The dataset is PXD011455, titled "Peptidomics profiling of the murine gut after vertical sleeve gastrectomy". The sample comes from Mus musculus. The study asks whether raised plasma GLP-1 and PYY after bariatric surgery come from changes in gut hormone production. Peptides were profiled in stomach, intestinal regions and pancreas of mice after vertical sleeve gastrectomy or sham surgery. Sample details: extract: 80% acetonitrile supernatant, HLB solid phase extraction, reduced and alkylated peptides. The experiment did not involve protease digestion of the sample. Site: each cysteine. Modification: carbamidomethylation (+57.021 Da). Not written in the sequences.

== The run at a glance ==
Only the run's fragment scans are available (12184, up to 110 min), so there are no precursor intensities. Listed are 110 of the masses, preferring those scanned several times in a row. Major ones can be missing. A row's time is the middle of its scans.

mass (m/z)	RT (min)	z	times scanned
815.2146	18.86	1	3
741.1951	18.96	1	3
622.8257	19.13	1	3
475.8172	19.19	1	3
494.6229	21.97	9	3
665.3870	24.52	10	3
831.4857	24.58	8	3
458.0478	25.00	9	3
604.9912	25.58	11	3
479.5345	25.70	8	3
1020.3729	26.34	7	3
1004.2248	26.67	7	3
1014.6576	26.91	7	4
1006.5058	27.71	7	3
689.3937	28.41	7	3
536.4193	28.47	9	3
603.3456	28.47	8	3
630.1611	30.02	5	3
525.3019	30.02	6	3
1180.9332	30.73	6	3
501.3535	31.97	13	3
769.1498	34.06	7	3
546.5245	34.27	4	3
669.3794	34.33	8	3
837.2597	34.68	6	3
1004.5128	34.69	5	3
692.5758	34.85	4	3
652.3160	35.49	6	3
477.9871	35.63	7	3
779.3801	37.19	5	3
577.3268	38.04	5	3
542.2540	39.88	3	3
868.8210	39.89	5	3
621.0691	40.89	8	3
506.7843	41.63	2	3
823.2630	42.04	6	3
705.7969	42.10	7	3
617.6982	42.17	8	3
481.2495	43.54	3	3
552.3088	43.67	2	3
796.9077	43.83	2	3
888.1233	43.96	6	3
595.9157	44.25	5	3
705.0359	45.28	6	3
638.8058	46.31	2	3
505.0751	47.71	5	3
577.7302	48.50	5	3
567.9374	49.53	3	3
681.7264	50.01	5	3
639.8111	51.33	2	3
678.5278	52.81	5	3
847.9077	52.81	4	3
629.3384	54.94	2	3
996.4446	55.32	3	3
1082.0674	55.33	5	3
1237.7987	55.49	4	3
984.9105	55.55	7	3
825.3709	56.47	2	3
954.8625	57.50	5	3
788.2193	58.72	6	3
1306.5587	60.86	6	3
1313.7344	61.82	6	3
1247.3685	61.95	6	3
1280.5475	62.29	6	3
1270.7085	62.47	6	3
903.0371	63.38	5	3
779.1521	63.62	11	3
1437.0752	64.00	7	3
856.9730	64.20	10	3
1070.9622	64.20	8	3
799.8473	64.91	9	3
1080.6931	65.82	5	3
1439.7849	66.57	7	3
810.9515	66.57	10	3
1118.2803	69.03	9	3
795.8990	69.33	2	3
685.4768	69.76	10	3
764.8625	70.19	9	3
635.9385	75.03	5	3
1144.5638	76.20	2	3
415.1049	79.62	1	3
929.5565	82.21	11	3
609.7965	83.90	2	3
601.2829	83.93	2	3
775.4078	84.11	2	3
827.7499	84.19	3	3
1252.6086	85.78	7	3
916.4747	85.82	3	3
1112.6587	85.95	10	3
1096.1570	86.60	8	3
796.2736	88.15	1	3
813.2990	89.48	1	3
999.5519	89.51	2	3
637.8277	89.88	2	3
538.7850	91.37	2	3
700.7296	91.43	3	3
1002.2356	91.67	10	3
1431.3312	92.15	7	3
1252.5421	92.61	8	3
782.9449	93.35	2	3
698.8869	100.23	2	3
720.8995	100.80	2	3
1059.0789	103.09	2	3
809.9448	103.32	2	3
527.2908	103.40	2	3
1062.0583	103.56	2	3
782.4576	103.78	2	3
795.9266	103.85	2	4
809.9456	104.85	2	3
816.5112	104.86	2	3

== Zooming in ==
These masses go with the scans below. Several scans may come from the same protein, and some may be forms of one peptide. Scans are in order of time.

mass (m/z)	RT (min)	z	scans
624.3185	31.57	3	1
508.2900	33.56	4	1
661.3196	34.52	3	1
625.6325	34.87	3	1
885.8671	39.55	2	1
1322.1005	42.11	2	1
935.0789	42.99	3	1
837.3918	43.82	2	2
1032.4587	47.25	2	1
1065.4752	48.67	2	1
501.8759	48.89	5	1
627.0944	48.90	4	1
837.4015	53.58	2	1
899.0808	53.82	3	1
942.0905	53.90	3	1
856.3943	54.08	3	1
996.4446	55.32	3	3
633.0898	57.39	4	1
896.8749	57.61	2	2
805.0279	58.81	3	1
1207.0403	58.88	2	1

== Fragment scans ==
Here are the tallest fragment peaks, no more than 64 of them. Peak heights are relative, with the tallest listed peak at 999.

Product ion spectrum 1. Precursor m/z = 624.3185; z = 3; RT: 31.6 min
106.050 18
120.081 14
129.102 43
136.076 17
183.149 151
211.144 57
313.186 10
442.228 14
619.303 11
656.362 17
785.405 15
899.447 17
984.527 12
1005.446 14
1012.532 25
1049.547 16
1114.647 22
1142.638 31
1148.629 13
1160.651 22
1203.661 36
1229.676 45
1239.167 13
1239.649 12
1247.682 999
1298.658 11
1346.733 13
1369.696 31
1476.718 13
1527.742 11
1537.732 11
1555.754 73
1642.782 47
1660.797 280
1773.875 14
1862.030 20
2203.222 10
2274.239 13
Peak assignments:
106.050	y1+
619.303	y6+
1005.446	y9+
1476.718	y13+
1660.797	y15+
1773.875	y16+
211.144	b2+
1642.782	y15-H2O+
183.149	a2+
313.186	internal-PSK
442.228	internal-PSKE
656.362	internal-PSKETI
Peptide candidates: {"PLPSKETIEQEKQAGES": 0.90}
From: Thymosin beta-4 (Tmsb4x, P20065)

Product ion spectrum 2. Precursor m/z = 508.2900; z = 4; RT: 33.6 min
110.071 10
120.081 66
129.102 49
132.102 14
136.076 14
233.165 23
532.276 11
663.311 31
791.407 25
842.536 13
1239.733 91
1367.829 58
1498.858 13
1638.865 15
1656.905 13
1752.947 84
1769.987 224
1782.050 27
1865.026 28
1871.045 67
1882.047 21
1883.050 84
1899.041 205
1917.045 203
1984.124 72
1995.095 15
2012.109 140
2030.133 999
Peak assignments:
132.102	y1+
532.276	y4+
663.311	y5+
791.407	y6+
1883.050	y16+
842.536	b7+
1239.733	b11+
1367.829	b12+
1498.858	b13+
1769.987	b15+
1899.041	b16+
1752.947	b15-NH3+
233.165	a2+
1871.045	a16+
2030.133	prec+
120.081	immonium F
Peptide candidates: {"FIGRLVRPKGDKMRDEL": 0.90}
From: Serpin H1 (Serpinh1, P19324)

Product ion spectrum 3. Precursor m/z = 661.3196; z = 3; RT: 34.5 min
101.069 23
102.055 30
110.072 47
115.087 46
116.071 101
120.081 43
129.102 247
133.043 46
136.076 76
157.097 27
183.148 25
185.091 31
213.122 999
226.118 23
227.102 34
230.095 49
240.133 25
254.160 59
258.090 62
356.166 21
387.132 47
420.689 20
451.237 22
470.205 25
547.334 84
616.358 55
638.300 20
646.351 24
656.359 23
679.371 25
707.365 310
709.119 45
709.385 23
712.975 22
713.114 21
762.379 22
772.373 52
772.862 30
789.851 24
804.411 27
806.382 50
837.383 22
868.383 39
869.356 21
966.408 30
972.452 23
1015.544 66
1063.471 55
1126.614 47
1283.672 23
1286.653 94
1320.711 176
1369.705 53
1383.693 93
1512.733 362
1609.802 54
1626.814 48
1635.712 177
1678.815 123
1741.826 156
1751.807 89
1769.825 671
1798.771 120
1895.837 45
Peak assignments:
116.071	y1+
213.122	y2+
470.205	y4+
638.300	y11++
254.160	b2+
547.334	b5+
707.365	b6+
804.411	b7+
451.237	b8++
1126.614	b10+
1286.653	b11+
1383.693	b12+
1512.733	b13+
1609.802	b14+
1769.825	b15+
966.408	y8-H2O+
1063.471	y9-H2O+
1751.807	b15-H2O+
679.371	a6+
1741.826	a15+
227.102	internal-PE
230.095	internal-CP-CO
258.090	internal-CP
387.132	internal-CPE
102.055	immonium E
133.043	immonium C(cam)
Peptide candidates: {"RPPPVCPPPKCPEPCPP": 0.99}
From: Small proline-rich protein 2A1 (Sprr2a1, Q9CQK8)

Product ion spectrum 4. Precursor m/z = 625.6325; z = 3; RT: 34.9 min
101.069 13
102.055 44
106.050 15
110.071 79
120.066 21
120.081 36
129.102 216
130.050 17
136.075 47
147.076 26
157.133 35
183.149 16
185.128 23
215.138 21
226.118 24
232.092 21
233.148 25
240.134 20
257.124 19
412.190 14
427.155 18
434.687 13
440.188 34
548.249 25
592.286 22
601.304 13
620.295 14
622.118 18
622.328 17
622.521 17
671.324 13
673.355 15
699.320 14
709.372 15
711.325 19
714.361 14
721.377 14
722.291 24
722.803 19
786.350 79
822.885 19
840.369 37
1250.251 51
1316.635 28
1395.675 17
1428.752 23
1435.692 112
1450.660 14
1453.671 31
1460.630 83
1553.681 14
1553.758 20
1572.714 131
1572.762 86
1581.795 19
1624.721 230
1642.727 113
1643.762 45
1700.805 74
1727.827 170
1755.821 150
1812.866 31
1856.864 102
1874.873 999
Peak assignments:
120.066	y1+
233.148	y2+
1435.692	y13+
1572.762	y14+
1700.805	y16+
232.092	b3+
440.188	b5+
786.350	b15++
1642.727	b16+
1755.821	b17+
102.055	y1-H2O+
215.138	y2-H2O+
1553.681	b15-H2O+
1624.721	b16-H2O+
147.076	a2+
412.190	a5+
1727.827	a17+
1874.873	prec+
110.071	immonium H
Peptide candidates: {"SSGAHGEEGSARMWKALT": 0.90}
From: Cytochrome c oxidase subunit 6A1, mitochondrial (Cox6a1, P43024)

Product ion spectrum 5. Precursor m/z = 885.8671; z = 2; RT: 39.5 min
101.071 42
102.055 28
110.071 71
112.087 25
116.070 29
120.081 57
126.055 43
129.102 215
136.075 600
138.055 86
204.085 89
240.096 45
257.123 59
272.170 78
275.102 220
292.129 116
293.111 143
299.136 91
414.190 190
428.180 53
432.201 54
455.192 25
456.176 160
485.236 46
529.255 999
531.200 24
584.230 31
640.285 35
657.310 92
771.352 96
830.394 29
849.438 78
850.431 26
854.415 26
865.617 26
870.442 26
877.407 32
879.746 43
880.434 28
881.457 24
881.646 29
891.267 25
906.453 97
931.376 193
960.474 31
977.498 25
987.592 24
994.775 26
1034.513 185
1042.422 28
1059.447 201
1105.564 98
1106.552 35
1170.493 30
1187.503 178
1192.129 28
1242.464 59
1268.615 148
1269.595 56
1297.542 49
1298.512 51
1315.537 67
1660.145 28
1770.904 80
Peak assignments:
116.070	y1+
272.170	y2+
432.201	y3+
529.255	y4+
657.310	y5+
771.352	y6+
931.376	y7+
1059.447	y8+
1187.503	y9+
1315.537	y10+
293.111	b2+
456.176	b3+
584.230	b4+
1242.464	b9+
414.190	y3-H2O+
640.285	y5-NH3+
1042.422	y8-NH3+
1170.493	y9-NH3+
1298.512	y10-NH3+
275.102	b2-H2O+
102.055	a1+
428.180	a3+
257.123	internal-QQ
292.129	internal-YQ
455.192	internal-YYQ
101.071	immonium Q
112.087	immonium R-NH3
136.075	immonium Y
Peptide candidates: {"[Acetyl]-SYYQQQCNQPCRP": 0.99}
From: Small proline-rich protein 2A1 (Sprr2a1, Q9CQK8)

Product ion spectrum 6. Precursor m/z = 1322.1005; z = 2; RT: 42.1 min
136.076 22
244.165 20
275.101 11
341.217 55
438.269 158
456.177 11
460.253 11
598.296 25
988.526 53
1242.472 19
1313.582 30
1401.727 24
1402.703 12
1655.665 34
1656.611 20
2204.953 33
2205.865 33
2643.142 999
Compared with scan 5, this peptide measures about 872.47 Da heavier. Recurring here: scan 5's b3+ and b9+. Moved by the same mass: scan 5's y1+ to 988.526 (y9+ here).
Peak assignments:
244.165	y2+
341.217	y3+
438.269	y4+
598.296	y5+
988.526	y9+
456.177	b3+
1242.472	b9+
1655.665	b12+
275.101	b2-H2O+
1313.582	prec-NH3++
136.076	immonium Y
Peptide candidates: {"[Acetyl]-SYYQQQCNQPCRPPPVCPPPK": 0.90}
From: Small proline-rich protein 2A1 (Sprr2a1, Q9CQK8)

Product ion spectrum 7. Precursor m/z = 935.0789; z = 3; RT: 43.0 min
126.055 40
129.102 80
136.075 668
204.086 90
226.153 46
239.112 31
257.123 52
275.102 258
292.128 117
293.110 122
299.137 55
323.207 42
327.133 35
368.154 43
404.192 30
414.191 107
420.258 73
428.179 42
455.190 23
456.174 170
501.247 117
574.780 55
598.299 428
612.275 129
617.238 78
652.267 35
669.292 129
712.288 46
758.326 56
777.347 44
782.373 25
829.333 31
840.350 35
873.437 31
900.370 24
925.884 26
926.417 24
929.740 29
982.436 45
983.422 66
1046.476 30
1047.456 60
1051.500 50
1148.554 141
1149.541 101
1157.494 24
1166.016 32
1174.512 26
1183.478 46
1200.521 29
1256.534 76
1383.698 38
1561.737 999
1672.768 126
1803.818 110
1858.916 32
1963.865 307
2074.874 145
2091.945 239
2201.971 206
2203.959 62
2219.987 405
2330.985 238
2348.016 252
Compared with scan 6, the neutral mass is about 160.03 Da heavier. Recurring here: that scan's b3+. Shifted by that mass: scan 6's y2+ to 404.192 (y3+ here), y3+ to 501.247 (y4+ here), y4+ to 598.299 (y5+ here), y5+ to 758.326 (y6+ here), y9+ to 1148.554 (y10+ here).
Peak assignments:
404.192	y3+
501.247	y4+
598.299	y5+
758.326	y6+
1051.500	y9+
1148.554	y10+
574.780	y10++
1561.737	y13+
1803.818	y15+
1963.865	y16+
982.436	y16++
2091.945	y17+
1046.476	y17++
2219.987	y18+
2348.016	y19+
1174.512	y19++
293.110	b2+
456.174	b3+
712.288	b5+
840.350	b6+
1200.521	b19++
1672.768	y14-NH3+
2074.874	y17-NH3+
2330.985	y19-NH3+
1166.016	y19-NH3++
275.102	b2-H2O+
428.179	a3+
226.153	internal-PK
257.123	internal-QQ
292.128	internal-YQ
299.137	internal-YY-CO
323.207	internal-PPK
327.133	internal-YY
414.191	internal-PCR
420.258	internal-PPPK
455.190	internal-YYQ
136.075	immonium Y
Peptide candidates: {"[Acetyl]-SYYQQQCNQPCRPPPVCPPPKC": 0.99}
From: Small proline-rich protein 2A1 (Sprr2a1, Q9CQK8)

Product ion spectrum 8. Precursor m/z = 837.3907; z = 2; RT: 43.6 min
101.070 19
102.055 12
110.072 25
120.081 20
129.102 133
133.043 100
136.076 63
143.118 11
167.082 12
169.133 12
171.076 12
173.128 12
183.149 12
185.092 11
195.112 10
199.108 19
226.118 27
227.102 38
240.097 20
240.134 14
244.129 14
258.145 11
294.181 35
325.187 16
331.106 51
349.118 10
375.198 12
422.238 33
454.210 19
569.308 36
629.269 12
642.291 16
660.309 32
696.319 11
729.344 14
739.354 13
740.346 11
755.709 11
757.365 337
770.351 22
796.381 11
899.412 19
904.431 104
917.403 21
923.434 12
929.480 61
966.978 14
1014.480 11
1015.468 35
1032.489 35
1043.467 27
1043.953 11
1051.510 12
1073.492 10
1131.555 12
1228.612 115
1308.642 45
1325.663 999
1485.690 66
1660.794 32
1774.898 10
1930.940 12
Peak assignments:
660.309	y5+
757.365	y6+
904.431	y7+
1032.489	y8+
1131.555	y9+
1228.612	y10+
1325.663	y11+
1485.690	y12+
349.118	b3+
642.291	b6+
770.351	b7+
917.403	b8+
1014.480	b9+
129.102	y1-H2O+
258.145	y2-NH3+
740.346	y6-NH3+
1015.468	y8-NH3+
1308.642	y11-NH3+
171.076	b2-H2O+
331.106	b3-H2O+
899.412	b8-H2O+
195.112	internal-PP
294.181	internal-PPV
325.187	internal-PVQ
375.198	internal-VQF
422.238	internal-PPVQ
454.210	internal-CPPV
569.308	internal-PPVQF
101.070	immonium Q
120.081	immonium F
133.043	immonium C(cam)
Peptide candidates: {"STCPPVQFPPCQQK": 0.99}
From: Small proline-rich protein 2A1 (Sprr2a1, Q9CQK8)

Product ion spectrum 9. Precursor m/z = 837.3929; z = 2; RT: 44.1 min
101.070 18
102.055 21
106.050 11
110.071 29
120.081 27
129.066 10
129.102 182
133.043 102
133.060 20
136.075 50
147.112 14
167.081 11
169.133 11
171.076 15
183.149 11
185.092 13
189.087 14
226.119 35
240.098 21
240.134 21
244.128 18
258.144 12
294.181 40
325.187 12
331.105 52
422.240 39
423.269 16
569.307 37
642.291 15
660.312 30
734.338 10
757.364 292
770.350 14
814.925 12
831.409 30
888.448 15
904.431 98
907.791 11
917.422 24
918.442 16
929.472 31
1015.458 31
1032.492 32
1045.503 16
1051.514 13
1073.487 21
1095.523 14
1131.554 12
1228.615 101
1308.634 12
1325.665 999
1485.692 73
Same precursor as scan 8. The peaks in common include scan 8's y5+, y6+, y7+, y8+, y9+, y10+, y11+ and y12+.
Peak assignments:
147.112	y1+
660.312	y5+
757.364	y6+
904.431	y7+
1032.492	y8+
1131.554	y9+
1228.615	y10+
1325.665	y11+
1485.692	y12+
189.087	b2+
642.291	b6+
770.350	b7+
917.422	b8+
129.102	y1-H2O+
258.144	y2-NH3+
1015.458	y8-NH3+
1308.634	y11-NH3+
171.076	b2-H2O+
331.105	b3-H2O+
294.181	internal-PPV
325.187	internal-PVQ
422.240	internal-PPVQ
569.307	internal-PPVQF
101.070	immonium Q
120.081	immonium F
133.043	immonium C(cam)
Peptide candidates: {"STCPPVQFPPCQQK": 0.99}
From: Small proline-rich protein 2A1 (Sprr2a1, Q9CQK8)

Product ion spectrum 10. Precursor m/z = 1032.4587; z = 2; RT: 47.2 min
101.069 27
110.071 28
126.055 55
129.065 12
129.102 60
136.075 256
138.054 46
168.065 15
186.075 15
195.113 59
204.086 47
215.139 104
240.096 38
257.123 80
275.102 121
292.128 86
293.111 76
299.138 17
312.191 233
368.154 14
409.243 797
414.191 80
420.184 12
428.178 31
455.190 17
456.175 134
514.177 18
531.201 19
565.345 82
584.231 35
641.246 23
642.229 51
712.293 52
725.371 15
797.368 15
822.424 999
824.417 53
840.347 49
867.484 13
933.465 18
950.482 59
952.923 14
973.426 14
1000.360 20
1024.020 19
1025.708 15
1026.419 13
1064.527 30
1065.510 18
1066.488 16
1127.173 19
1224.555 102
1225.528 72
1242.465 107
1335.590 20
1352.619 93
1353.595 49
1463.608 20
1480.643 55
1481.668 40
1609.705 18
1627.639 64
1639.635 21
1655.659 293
Compared with scan 5, this peptide measures about 293.18 Da heavier. Recurring here: that scan's b2+, b3+, b4+ and b9+. Shifted by that mass: that scan's y1+ to 409.243 (y4+ here), y2+ to 565.345 (y5+ here), y3+ to 725.371 (y6+ here), y4+ to 822.424 (y7+ here), y5+ to 950.482 (y8+ here).
Peak assignments:
215.139	y2+
312.191	y3+
409.243	y4+
565.345	y5+
725.371	y6+
822.424	y7+
950.482	y8+
1064.527	y9+
1224.555	y10+
1352.619	y11+
293.111	b2+
456.175	b3+
584.231	b4+
712.293	b5+
840.347	b6+
1242.465	b9+
1655.659	b12+
933.465	y8-NH3+
1335.590	y11-NH3+
275.102	b2-H2O+
428.178	a3+
195.113	internal-PP
257.123	internal-QQ
292.128	internal-YQ
414.191	internal-PCR
420.184	internal-YQQ
455.190	internal-YYQ
101.069	immonium Q
136.075	immonium Y
Peptide candidates: {"[Acetyl]-SYYQQQCNQPCRPPPV": 0.99}
From: Small proline-rich protein 2A1 (Sprr2a1, Q9CQK8)

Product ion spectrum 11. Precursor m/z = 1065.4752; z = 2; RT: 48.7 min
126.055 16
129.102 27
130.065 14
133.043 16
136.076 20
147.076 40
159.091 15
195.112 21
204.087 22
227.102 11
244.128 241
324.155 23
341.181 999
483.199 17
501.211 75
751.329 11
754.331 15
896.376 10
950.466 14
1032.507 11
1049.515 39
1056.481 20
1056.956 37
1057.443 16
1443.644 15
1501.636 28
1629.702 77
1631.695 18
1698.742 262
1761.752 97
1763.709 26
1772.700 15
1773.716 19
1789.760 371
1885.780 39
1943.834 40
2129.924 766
Peak assignments:
147.076	y1+
244.128	y2+
341.181	y3+
501.211	y4+
1943.834	y16+
754.331	b6+
950.466	b8+
1049.515	b9+
751.329	b12++
1629.702	b13+
1789.760	b14+
227.102	y2-NH3+
324.155	y3-NH3+
483.199	y4-H2O+
1032.507	b9-NH3+
1772.700	b14-NH3+
1761.752	a14+
1056.481	prec-H2O++
1056.956	prec-NH3++
2129.924	prec+
195.112	internal-PP
133.043	immonium C(cam)
136.076	immonium Y
159.091	immonium W
1773.716	b14-NH3+ isotope
Peptide candidates: {"WPGPCRPVVCYEQCPPQ": 0.98}
From: Small proline-rich protein 2A1 (Sprr2a1, Q9CQK8)

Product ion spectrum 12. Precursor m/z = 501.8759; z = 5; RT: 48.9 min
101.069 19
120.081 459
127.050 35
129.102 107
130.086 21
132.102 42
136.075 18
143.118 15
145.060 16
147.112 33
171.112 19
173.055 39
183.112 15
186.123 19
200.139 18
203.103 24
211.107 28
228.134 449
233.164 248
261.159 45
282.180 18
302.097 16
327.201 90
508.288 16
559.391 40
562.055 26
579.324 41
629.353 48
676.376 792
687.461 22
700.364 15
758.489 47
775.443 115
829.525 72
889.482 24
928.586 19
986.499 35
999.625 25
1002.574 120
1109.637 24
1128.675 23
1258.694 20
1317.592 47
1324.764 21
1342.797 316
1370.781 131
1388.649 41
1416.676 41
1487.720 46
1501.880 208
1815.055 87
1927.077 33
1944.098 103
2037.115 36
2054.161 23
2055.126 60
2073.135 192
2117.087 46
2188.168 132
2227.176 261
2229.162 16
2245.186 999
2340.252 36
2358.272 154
Peak assignments:
147.112	y1+
559.391	y5+
758.489	y7+
829.525	y8+
928.586	y9+
999.625	y10+
1128.675	y11+
1815.055	y17+
1944.098	y18+
2073.135	y19+
2188.168	y20+
2245.186	y21+
2358.272	y22+
261.159	b2+
129.102	y1-H2O+
130.086	y1-NH3+
1927.077	y18-NH3+
2055.126	y19-H2O+
2227.176	y21-H2O+
2340.252	y22-H2O+
233.164	a2+
143.118	internal-LG-CO
145.060	internal-GD-CO
171.112	internal-LG
173.055	internal-GD
186.123	internal-GK
200.139	internal-KA
302.097	internal-GDE
101.069	immonium Q
120.081	immonium F
Peptide candidates: {"FLGDEETVRKAMEAVAAQGKVKK": 0.99}
From: Phosphoglycerate mutase 1 (Pgam1, Q9DBJ1)

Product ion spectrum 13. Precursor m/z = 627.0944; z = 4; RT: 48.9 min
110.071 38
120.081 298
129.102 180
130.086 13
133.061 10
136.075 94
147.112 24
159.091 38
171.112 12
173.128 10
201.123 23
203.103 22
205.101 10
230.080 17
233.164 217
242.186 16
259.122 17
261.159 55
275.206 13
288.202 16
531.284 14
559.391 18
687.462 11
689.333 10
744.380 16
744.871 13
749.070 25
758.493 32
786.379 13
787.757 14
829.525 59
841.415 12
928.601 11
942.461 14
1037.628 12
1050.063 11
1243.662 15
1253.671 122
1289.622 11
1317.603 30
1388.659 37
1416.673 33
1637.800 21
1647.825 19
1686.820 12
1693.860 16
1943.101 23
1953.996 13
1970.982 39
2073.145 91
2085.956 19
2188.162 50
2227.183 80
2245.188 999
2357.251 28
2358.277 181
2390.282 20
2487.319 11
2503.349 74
The same neutral mass as scan 12, in a different charge state and at about the same time. Shared peaks include scan 12's y5+, y7+, y8+, y9+, y19+, y20+, y21+ and y22+.
Peak assignments:
147.112	y1+
275.206	y2+
559.391	y5+
758.493	y7+
829.525	y8+
928.601	y9+
2073.145	y19+
2188.162	y20+
2245.188	y21+
749.070	y21+++
2358.277	y22+
261.159	b2+
744.380	b21+++
129.102	y1-H2O+
130.086	y1-NH3+
2227.183	y21-H2O+
233.164	a2+
171.112	internal-LG
173.128	internal-TV-CO
201.123	internal-TV
120.081	immonium F
Peptide candidates: {"FLGDEETVRKAMEAVAAQGKVKK": 0.99}
From: Phosphoglycerate mutase 1 (Pgam1, Q9DBJ1)

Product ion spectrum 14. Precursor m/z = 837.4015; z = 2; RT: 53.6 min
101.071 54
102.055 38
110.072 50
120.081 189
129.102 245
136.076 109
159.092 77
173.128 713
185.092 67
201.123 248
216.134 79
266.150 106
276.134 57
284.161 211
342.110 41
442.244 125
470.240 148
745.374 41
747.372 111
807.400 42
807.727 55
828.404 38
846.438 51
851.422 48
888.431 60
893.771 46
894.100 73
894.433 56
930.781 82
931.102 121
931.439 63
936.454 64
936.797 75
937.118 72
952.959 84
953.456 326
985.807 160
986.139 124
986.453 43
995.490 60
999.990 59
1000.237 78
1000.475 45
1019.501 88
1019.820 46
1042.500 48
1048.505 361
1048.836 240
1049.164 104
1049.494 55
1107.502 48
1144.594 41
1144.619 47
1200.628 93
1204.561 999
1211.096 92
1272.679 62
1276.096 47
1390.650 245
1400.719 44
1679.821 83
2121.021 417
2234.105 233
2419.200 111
Peak assignments:
342.110	y2+
1107.502	y9+
1204.561	y10+
1390.650	y11+
185.092	b2+
284.161	b3+
470.240	b4+
266.150	b3-H2O+
442.244	a4+
136.076	immonium Y
159.092	immonium W
Peptide candidates: {"PSVWPGPCRPVVCY": 0.90}
From: Small proline-rich protein 2A1 (Sprr2a1, Q9CQK8)

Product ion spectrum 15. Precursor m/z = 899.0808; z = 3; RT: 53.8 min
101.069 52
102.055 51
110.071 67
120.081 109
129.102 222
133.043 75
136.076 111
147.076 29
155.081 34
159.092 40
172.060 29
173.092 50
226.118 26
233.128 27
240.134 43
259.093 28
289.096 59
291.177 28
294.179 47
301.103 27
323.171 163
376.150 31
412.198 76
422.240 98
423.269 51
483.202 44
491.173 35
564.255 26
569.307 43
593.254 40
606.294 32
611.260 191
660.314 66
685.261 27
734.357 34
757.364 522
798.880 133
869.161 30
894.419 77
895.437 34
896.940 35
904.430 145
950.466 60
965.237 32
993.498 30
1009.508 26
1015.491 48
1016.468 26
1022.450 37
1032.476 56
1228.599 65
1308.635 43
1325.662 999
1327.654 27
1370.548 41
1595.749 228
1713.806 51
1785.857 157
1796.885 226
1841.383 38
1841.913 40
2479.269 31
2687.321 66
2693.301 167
Against scan 9, the neutral mass is about 1021.45 Da heavier. Shared peaks include scan 9's y5+, y6+, y7+, y10+ and y11+.
Peak assignments:
660.314	y5+
757.364	y6+
904.430	y7+
1228.599	y10+
1325.662	y11+
289.096	b2+
483.202	b4+
611.260	b5+
1022.450	b8+
1370.548	b11+
129.102	y1-H2O+
606.294	y10-NH3++
1308.635	y11-NH3+
593.254	b5-H2O+
101.069	a1+
226.118	internal-PQ
294.179	internal-PPV
323.171	internal-PPQ
412.198	internal-QPW
422.240	internal-PPVQ
569.307	internal-PPVQF
734.357	internal-PPQPWQ
120.081	immonium F
133.043	immonium C(cam)
159.092	immonium W
Peptide candidates: {"QCPPQPWQSTCPPVQFPPCQQK": 0.90}
From: Small proline-rich protein 2A1 (Sprr2a1, Q9CQK8)

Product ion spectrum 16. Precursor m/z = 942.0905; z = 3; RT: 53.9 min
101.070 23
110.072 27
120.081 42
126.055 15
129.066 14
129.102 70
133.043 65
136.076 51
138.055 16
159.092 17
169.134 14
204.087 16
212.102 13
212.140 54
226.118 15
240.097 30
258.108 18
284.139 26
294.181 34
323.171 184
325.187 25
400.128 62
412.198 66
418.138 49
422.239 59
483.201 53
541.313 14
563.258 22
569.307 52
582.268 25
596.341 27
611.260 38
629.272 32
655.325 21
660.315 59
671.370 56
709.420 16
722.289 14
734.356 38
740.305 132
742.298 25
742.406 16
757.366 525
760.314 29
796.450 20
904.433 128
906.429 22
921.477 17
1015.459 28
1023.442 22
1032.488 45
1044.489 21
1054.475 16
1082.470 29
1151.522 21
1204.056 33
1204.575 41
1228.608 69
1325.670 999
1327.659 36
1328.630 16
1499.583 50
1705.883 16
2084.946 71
Relative to scan 15, this peptide measures about 129.03 Da heavier. The peaks in common include that scan's y5+, y6+, y7+, y10+ and y11+. Moved by the same mass: scan 15's b5+ to 740.305 (b6+ here), b11+ to 1499.583 (b12+ here).
Peak assignments:
563.258	y4+
660.315	y5+
757.366	y6+
904.433	y7+
1032.488	y8+
1228.608	y10+
1325.670	y11+
2084.946	y17+
1204.056	y20++
258.108	b2+
418.138	b3+
740.305	b6+
1023.442	b8+
1499.583	b12+
129.102	y1-H2O+
1015.459	y8-NH3+
240.097	b2-H2O+
400.128	b3-H2O+
722.289	b6-H2O+
226.118	internal-PQ
284.139	internal-PW
294.181	internal-PPV
323.171	internal-PPQ
325.187	internal-PVQ
412.198	internal-QPW
422.239	internal-PPVQ
483.201	internal-QCPP
569.307	internal-PPVQF
611.260	internal-PPCQQ
734.356	internal-PPQPWQ
101.070	immonium Q
120.081	immonium F
133.043	immonium C(cam)
159.092	immonium W
Peptide candidates: {"EQCPPQPWQSTCPPVQFPPCQQK": 0.99}
From: Small proline-rich protein 2A1 (Sprr2a1, Q9CQK8)

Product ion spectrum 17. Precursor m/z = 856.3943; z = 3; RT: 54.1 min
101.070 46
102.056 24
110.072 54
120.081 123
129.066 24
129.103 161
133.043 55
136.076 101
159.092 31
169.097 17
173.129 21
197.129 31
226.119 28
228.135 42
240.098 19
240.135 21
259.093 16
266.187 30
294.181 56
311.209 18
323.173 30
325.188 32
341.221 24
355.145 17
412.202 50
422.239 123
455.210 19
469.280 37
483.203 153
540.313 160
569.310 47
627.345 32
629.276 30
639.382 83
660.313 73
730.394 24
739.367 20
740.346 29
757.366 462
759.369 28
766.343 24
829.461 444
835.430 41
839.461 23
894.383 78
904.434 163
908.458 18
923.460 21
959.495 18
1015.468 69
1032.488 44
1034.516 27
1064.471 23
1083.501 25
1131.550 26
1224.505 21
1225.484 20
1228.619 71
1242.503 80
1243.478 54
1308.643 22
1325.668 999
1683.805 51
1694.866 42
Compared with scan 15, this peptide measures about 128.06 Da lighter. Recurring here: scan 15's y5+, y6+, y7+, y10+ and y11+. Shifted by that mass: scan 15's b4+ to 355.145 (b3+ here), b5+ to 483.203 (b4+ here), b8+ to 894.383 (b7+ here), b11+ to 1242.503 (b10+ here).
Peak assignments:
660.313	y5+
757.366	y6+
904.434	y7+
1032.488	y8+
1131.550	y9+
1228.619	y10+
1325.668	y11+
355.145	b3+
483.203	b4+
766.343	b6+
894.383	b7+
1242.503	b10+
129.103	y1-H2O+
740.346	y6-NH3+
1015.468	y8-NH3+
1308.643	y11-NH3+
1064.471	b9-H2O+
1224.505	b10-H2O+
1225.484	b10-NH3+
133.043	a1+
455.210	a4+
197.129	internal-PV
226.119	internal-PQ
228.135	internal-VQ
294.181	internal-PPV
323.173	internal-PPQ
325.188	internal-PVQ
422.239	internal-PPVQ
569.310	internal-PPVQF
101.070	immonium Q
120.081	immonium F
159.092	immonium W
Peptide candidates: {"CPPQPWQSTCPPVQFPPCQQK": 0.99}
From: Small proline-rich protein 2A1 (Sprr2a1, Q9CQK8)

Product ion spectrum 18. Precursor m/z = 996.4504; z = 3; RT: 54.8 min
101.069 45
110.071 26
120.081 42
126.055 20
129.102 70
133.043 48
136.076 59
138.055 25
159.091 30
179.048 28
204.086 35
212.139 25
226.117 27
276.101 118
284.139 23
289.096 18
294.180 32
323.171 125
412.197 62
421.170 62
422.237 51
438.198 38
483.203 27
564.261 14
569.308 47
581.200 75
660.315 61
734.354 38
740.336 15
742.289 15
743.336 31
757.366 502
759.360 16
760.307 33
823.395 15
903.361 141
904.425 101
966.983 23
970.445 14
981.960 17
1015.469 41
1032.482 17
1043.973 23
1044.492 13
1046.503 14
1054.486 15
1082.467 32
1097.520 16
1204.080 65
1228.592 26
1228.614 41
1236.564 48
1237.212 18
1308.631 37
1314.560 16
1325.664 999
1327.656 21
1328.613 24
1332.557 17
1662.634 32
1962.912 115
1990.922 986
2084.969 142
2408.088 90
Relative to scan 16, the neutral mass is about 163.08 Da heavier. The peaks in common include scan 16's y5+, y6+, y7+, y8+, y10+, y11+, y17+ and y20++.
Peak assignments:
660.315	y5+
757.366	y6+
904.425	y7+
1032.482	y8+
1228.614	y10+
1325.664	y11+
2084.969	y17+
1204.080	y20++
421.170	b3+
581.200	b4+
903.361	b7+
1314.560	b10+
129.102	y1-H2O+
740.336	y6-NH3+
1015.469	y8-NH3+
1308.631	y11-NH3+
2408.088	b20-NH3+
226.117	internal-PQ
284.139	internal-PW
289.096	internal-QC
294.180	internal-PPV
323.171	internal-PPQ
412.197	internal-QPW
422.237	internal-PPVQ
483.203	internal-QCPP
569.308	internal-PPVQF
760.307	internal-PWQSTC
101.069	immonium Q
120.081	immonium F
133.043	immonium C(cam)
136.076	immonium Y
159.091	immonium W
Peptide candidates: {"YEQCPPQPWQSTCPPVQFPPCQQK": 0.90}
From: Small proline-rich protein 2A1 (Sprr2a1, Q9CQK8)

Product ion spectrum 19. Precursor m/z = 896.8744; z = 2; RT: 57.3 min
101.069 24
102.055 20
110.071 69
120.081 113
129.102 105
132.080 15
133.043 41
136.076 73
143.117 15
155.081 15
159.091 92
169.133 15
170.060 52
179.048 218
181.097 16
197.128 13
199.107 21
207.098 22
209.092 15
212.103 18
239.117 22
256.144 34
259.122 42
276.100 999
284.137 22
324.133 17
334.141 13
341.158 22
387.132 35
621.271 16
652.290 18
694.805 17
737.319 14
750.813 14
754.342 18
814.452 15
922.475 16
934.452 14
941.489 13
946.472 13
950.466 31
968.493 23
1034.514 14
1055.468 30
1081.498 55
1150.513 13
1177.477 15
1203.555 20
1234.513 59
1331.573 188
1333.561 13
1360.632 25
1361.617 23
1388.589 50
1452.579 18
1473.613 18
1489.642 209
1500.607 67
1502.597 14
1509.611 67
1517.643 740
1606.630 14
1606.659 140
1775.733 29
Peak assignments:
179.048	y1+
276.100	y2+
1452.579	y11+
1509.611	y12+
1606.659	y13+
284.137	b2+
341.158	b3+
754.342	b6+
950.466	b8+
1081.498	b9+
621.271	b10++
1388.589	b11+
694.805	b11++
1517.643	b12+
387.132	y3-H2O+
1177.477	y9-H2O+
737.319	b6-NH3+
1500.607	b12-NH3+
750.813	b12-NH3++
256.144	a2+
1489.642	a12+
155.081	internal-PG
169.133	internal-PV-CO
197.128	internal-PV
102.055	immonium E
120.081	immonium F
133.043	immonium C(cam)
159.091	immonium W
Peptide candidates: {"WPGPCRPVMCFEPC": 0.99}
From: Small proline-rich protein 2A1 (Sprr2a1, Q9CQK8)

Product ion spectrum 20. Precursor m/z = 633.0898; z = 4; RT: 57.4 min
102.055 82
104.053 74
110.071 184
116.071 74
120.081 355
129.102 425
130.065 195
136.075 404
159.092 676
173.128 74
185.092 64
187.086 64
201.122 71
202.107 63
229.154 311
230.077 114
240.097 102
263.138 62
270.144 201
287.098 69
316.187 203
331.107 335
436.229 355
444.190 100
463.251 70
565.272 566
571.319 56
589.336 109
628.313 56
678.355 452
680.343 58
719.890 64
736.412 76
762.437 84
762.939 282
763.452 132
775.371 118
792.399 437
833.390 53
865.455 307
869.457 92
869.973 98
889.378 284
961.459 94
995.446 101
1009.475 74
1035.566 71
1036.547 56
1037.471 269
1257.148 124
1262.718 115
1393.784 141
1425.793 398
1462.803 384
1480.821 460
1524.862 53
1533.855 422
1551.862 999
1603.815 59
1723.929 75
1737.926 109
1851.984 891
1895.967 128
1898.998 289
Peak assignments:
436.229	y3+
565.272	y4+
678.355	y5+
792.399	y6+
185.092	b2+
589.336	b5+
1393.784	b12+
1480.821	b13+
1551.862	b14+
1737.926	b15+
1851.984	b16+
775.371	y6-NH3+
961.459	y7-NH3+
571.319	b5-H2O+
1462.803	b13-H2O+
1533.855	b14-H2O+
102.055	immonium E
110.071	immonium H
120.081	immonium F
136.075	immonium Y
159.092	immonium W
Peptide candidates: {"[Acetyl]-AAYKLVLIRHGESAWNLENRF": 0.90}
From: Phosphoglycerate mutase 1 (Pgam1, Q9DBJ1)

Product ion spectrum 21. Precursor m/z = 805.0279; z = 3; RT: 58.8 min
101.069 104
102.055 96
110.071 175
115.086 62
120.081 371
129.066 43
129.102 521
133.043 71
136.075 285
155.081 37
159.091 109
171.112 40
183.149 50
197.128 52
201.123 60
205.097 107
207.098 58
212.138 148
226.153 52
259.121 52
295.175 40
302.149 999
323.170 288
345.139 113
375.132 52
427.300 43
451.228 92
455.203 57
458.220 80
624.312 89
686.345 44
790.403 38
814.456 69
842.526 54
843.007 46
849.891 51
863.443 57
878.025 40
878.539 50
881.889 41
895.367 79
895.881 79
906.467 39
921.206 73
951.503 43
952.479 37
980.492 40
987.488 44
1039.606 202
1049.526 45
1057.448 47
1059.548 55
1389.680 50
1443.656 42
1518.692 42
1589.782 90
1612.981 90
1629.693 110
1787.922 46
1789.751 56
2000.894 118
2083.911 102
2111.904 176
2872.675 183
Relative to scan 11, the neutral mass is about 283.13 Da heavier. The peaks in common include that scan's b9+, b13+ and b14+. Shifted by that mass: scan 11's y3+ to 624.312 (y5+ here).
Peak assignments:
205.097	y1+
302.149	y2+
624.312	y5+
1049.526	b9+
1629.693	b13+
1789.751	b14+
895.367	b14++
2111.904	b17+
2083.911	a17+
323.170	internal-PPQ
101.069	immonium Q
102.055	immonium E
133.043	immonium C(cam)
136.075	immonium Y
159.091	immonium W
Peptide candidates: {"WPGPCRPVVCYEQCPPQPW": 0.60, "none of these": 0.40}
From: Small proline-rich protein 2A1 (Sprr2a1, Q9CQK8), if the peptide is right

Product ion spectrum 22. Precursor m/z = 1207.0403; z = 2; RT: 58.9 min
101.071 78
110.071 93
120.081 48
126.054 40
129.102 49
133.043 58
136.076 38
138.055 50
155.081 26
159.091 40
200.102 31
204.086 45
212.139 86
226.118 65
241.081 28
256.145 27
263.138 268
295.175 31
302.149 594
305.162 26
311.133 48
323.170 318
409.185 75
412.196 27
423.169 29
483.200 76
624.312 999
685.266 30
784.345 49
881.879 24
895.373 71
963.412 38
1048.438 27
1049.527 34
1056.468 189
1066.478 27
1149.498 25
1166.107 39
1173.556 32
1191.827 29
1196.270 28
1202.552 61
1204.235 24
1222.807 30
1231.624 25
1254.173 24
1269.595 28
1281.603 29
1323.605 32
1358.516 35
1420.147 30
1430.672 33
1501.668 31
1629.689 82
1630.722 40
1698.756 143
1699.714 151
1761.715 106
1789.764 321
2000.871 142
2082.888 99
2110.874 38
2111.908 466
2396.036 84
Compared with scan 11, this peptide measures about 283.13 Da heavier. Recurring here: scan 11's b9+ and b14+. Shifted by that mass: scan 11's y3+ to 624.312 (y5+ here), y4+ to 784.345 (y6+ here).
Peak assignments:
302.149	y2+
624.312	y5+
784.345	y6+
1049.527	b9+
1501.668	b12+
1789.764	b14+
895.373	b14++
2111.908	b17+
1056.468	b17++
412.196	y3-H2O+
256.145	a2+
155.081	internal-PG
226.118	internal-PQ
323.170	internal-PPQ
423.169	internal-VCY
483.200	internal-QCPP
101.071	immonium Q
133.043	immonium C(cam)
136.076	immonium Y
159.091	immonium W
Peptide candidates: {"WPGPCRPVVCYEQCPPQPW": 0.90}
From: Small proline-rich protein 2A1 (Sprr2a1, Q9CQK8)

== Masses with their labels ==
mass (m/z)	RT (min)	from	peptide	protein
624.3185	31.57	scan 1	PLPSKETIEQEKQAGES	Tmsb4x
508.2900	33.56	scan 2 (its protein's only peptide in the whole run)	FIGRLVRPKGDKMRDEL	Serpinh1 (rests on one peptide)
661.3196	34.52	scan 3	RPPPVCPPPKCPEPCPP	Sprr2a1
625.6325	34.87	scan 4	SSGAHGEEGSARMWKALT	Cox6a1
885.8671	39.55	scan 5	[Acetyl]-SYYQQQCNQPCRP	Sprr2a1
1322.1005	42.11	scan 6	[Acetyl]-SYYQQQCNQPCRPPPVCPPPK	Sprr2a1
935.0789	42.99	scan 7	[Acetyl]-SYYQQQCNQPCRPPPVCPPPKC	Sprr2a1
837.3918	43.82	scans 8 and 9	STCPPVQFPPCQQK	Sprr2a1
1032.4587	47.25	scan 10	[Acetyl]-SYYQQQCNQPCRPPPV	Sprr2a1
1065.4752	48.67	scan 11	WPGPCRPVVCYEQCPPQ	Sprr2a1
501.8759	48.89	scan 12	FLGDEETVRKAMEAVAAQGKVKK	Pgam1
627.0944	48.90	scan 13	FLGDEETVRKAMEAVAAQGKVKK	Pgam1
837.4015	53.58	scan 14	PSVWPGPCRPVVCY	Sprr2a1
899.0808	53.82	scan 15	QCPPQPWQSTCPPVQFPPCQQK	Sprr2a1
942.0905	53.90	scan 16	EQCPPQPWQSTCPPVQFPPCQQK	Sprr2a1
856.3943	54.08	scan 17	CPPQPWQSTCPPVQFPPCQQK	Sprr2a1
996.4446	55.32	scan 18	YEQCPPQPWQSTCPPVQFPPCQQK	Sprr2a1
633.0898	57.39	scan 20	[Acetyl]-AAYKLVLIRHGESAWNLENRF	Pgam1
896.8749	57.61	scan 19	WPGPCRPVMCFEPC	Sprr2a1
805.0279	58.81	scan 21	WPGPCRPVVCYEQCPPQPW (uncertain)	Sprr2a1, if the peptide is right
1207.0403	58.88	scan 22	WPGPCRPVVCYEQCPPQPW	Sprr2a1

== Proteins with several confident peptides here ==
- Scans 3, 5, 6, 7, 8, 9, 10, 11, 14, 15, 16, 17, 18, 19 and 22: 14 peptides of Small proline-rich protein 2A1 (Sprr2a1, Q9CQK8). These scans cover residues 2-29, 32-45 and 47-83 of its 83 residues. Scan 21 may belong here too.
- Scans 12, 13 and 20: 2 peptides of Phosphoglycerate mutase 1 (Pgam1, Q9DBJ1). These scans cover residues 2-22 and 232-254 of its 254 residues.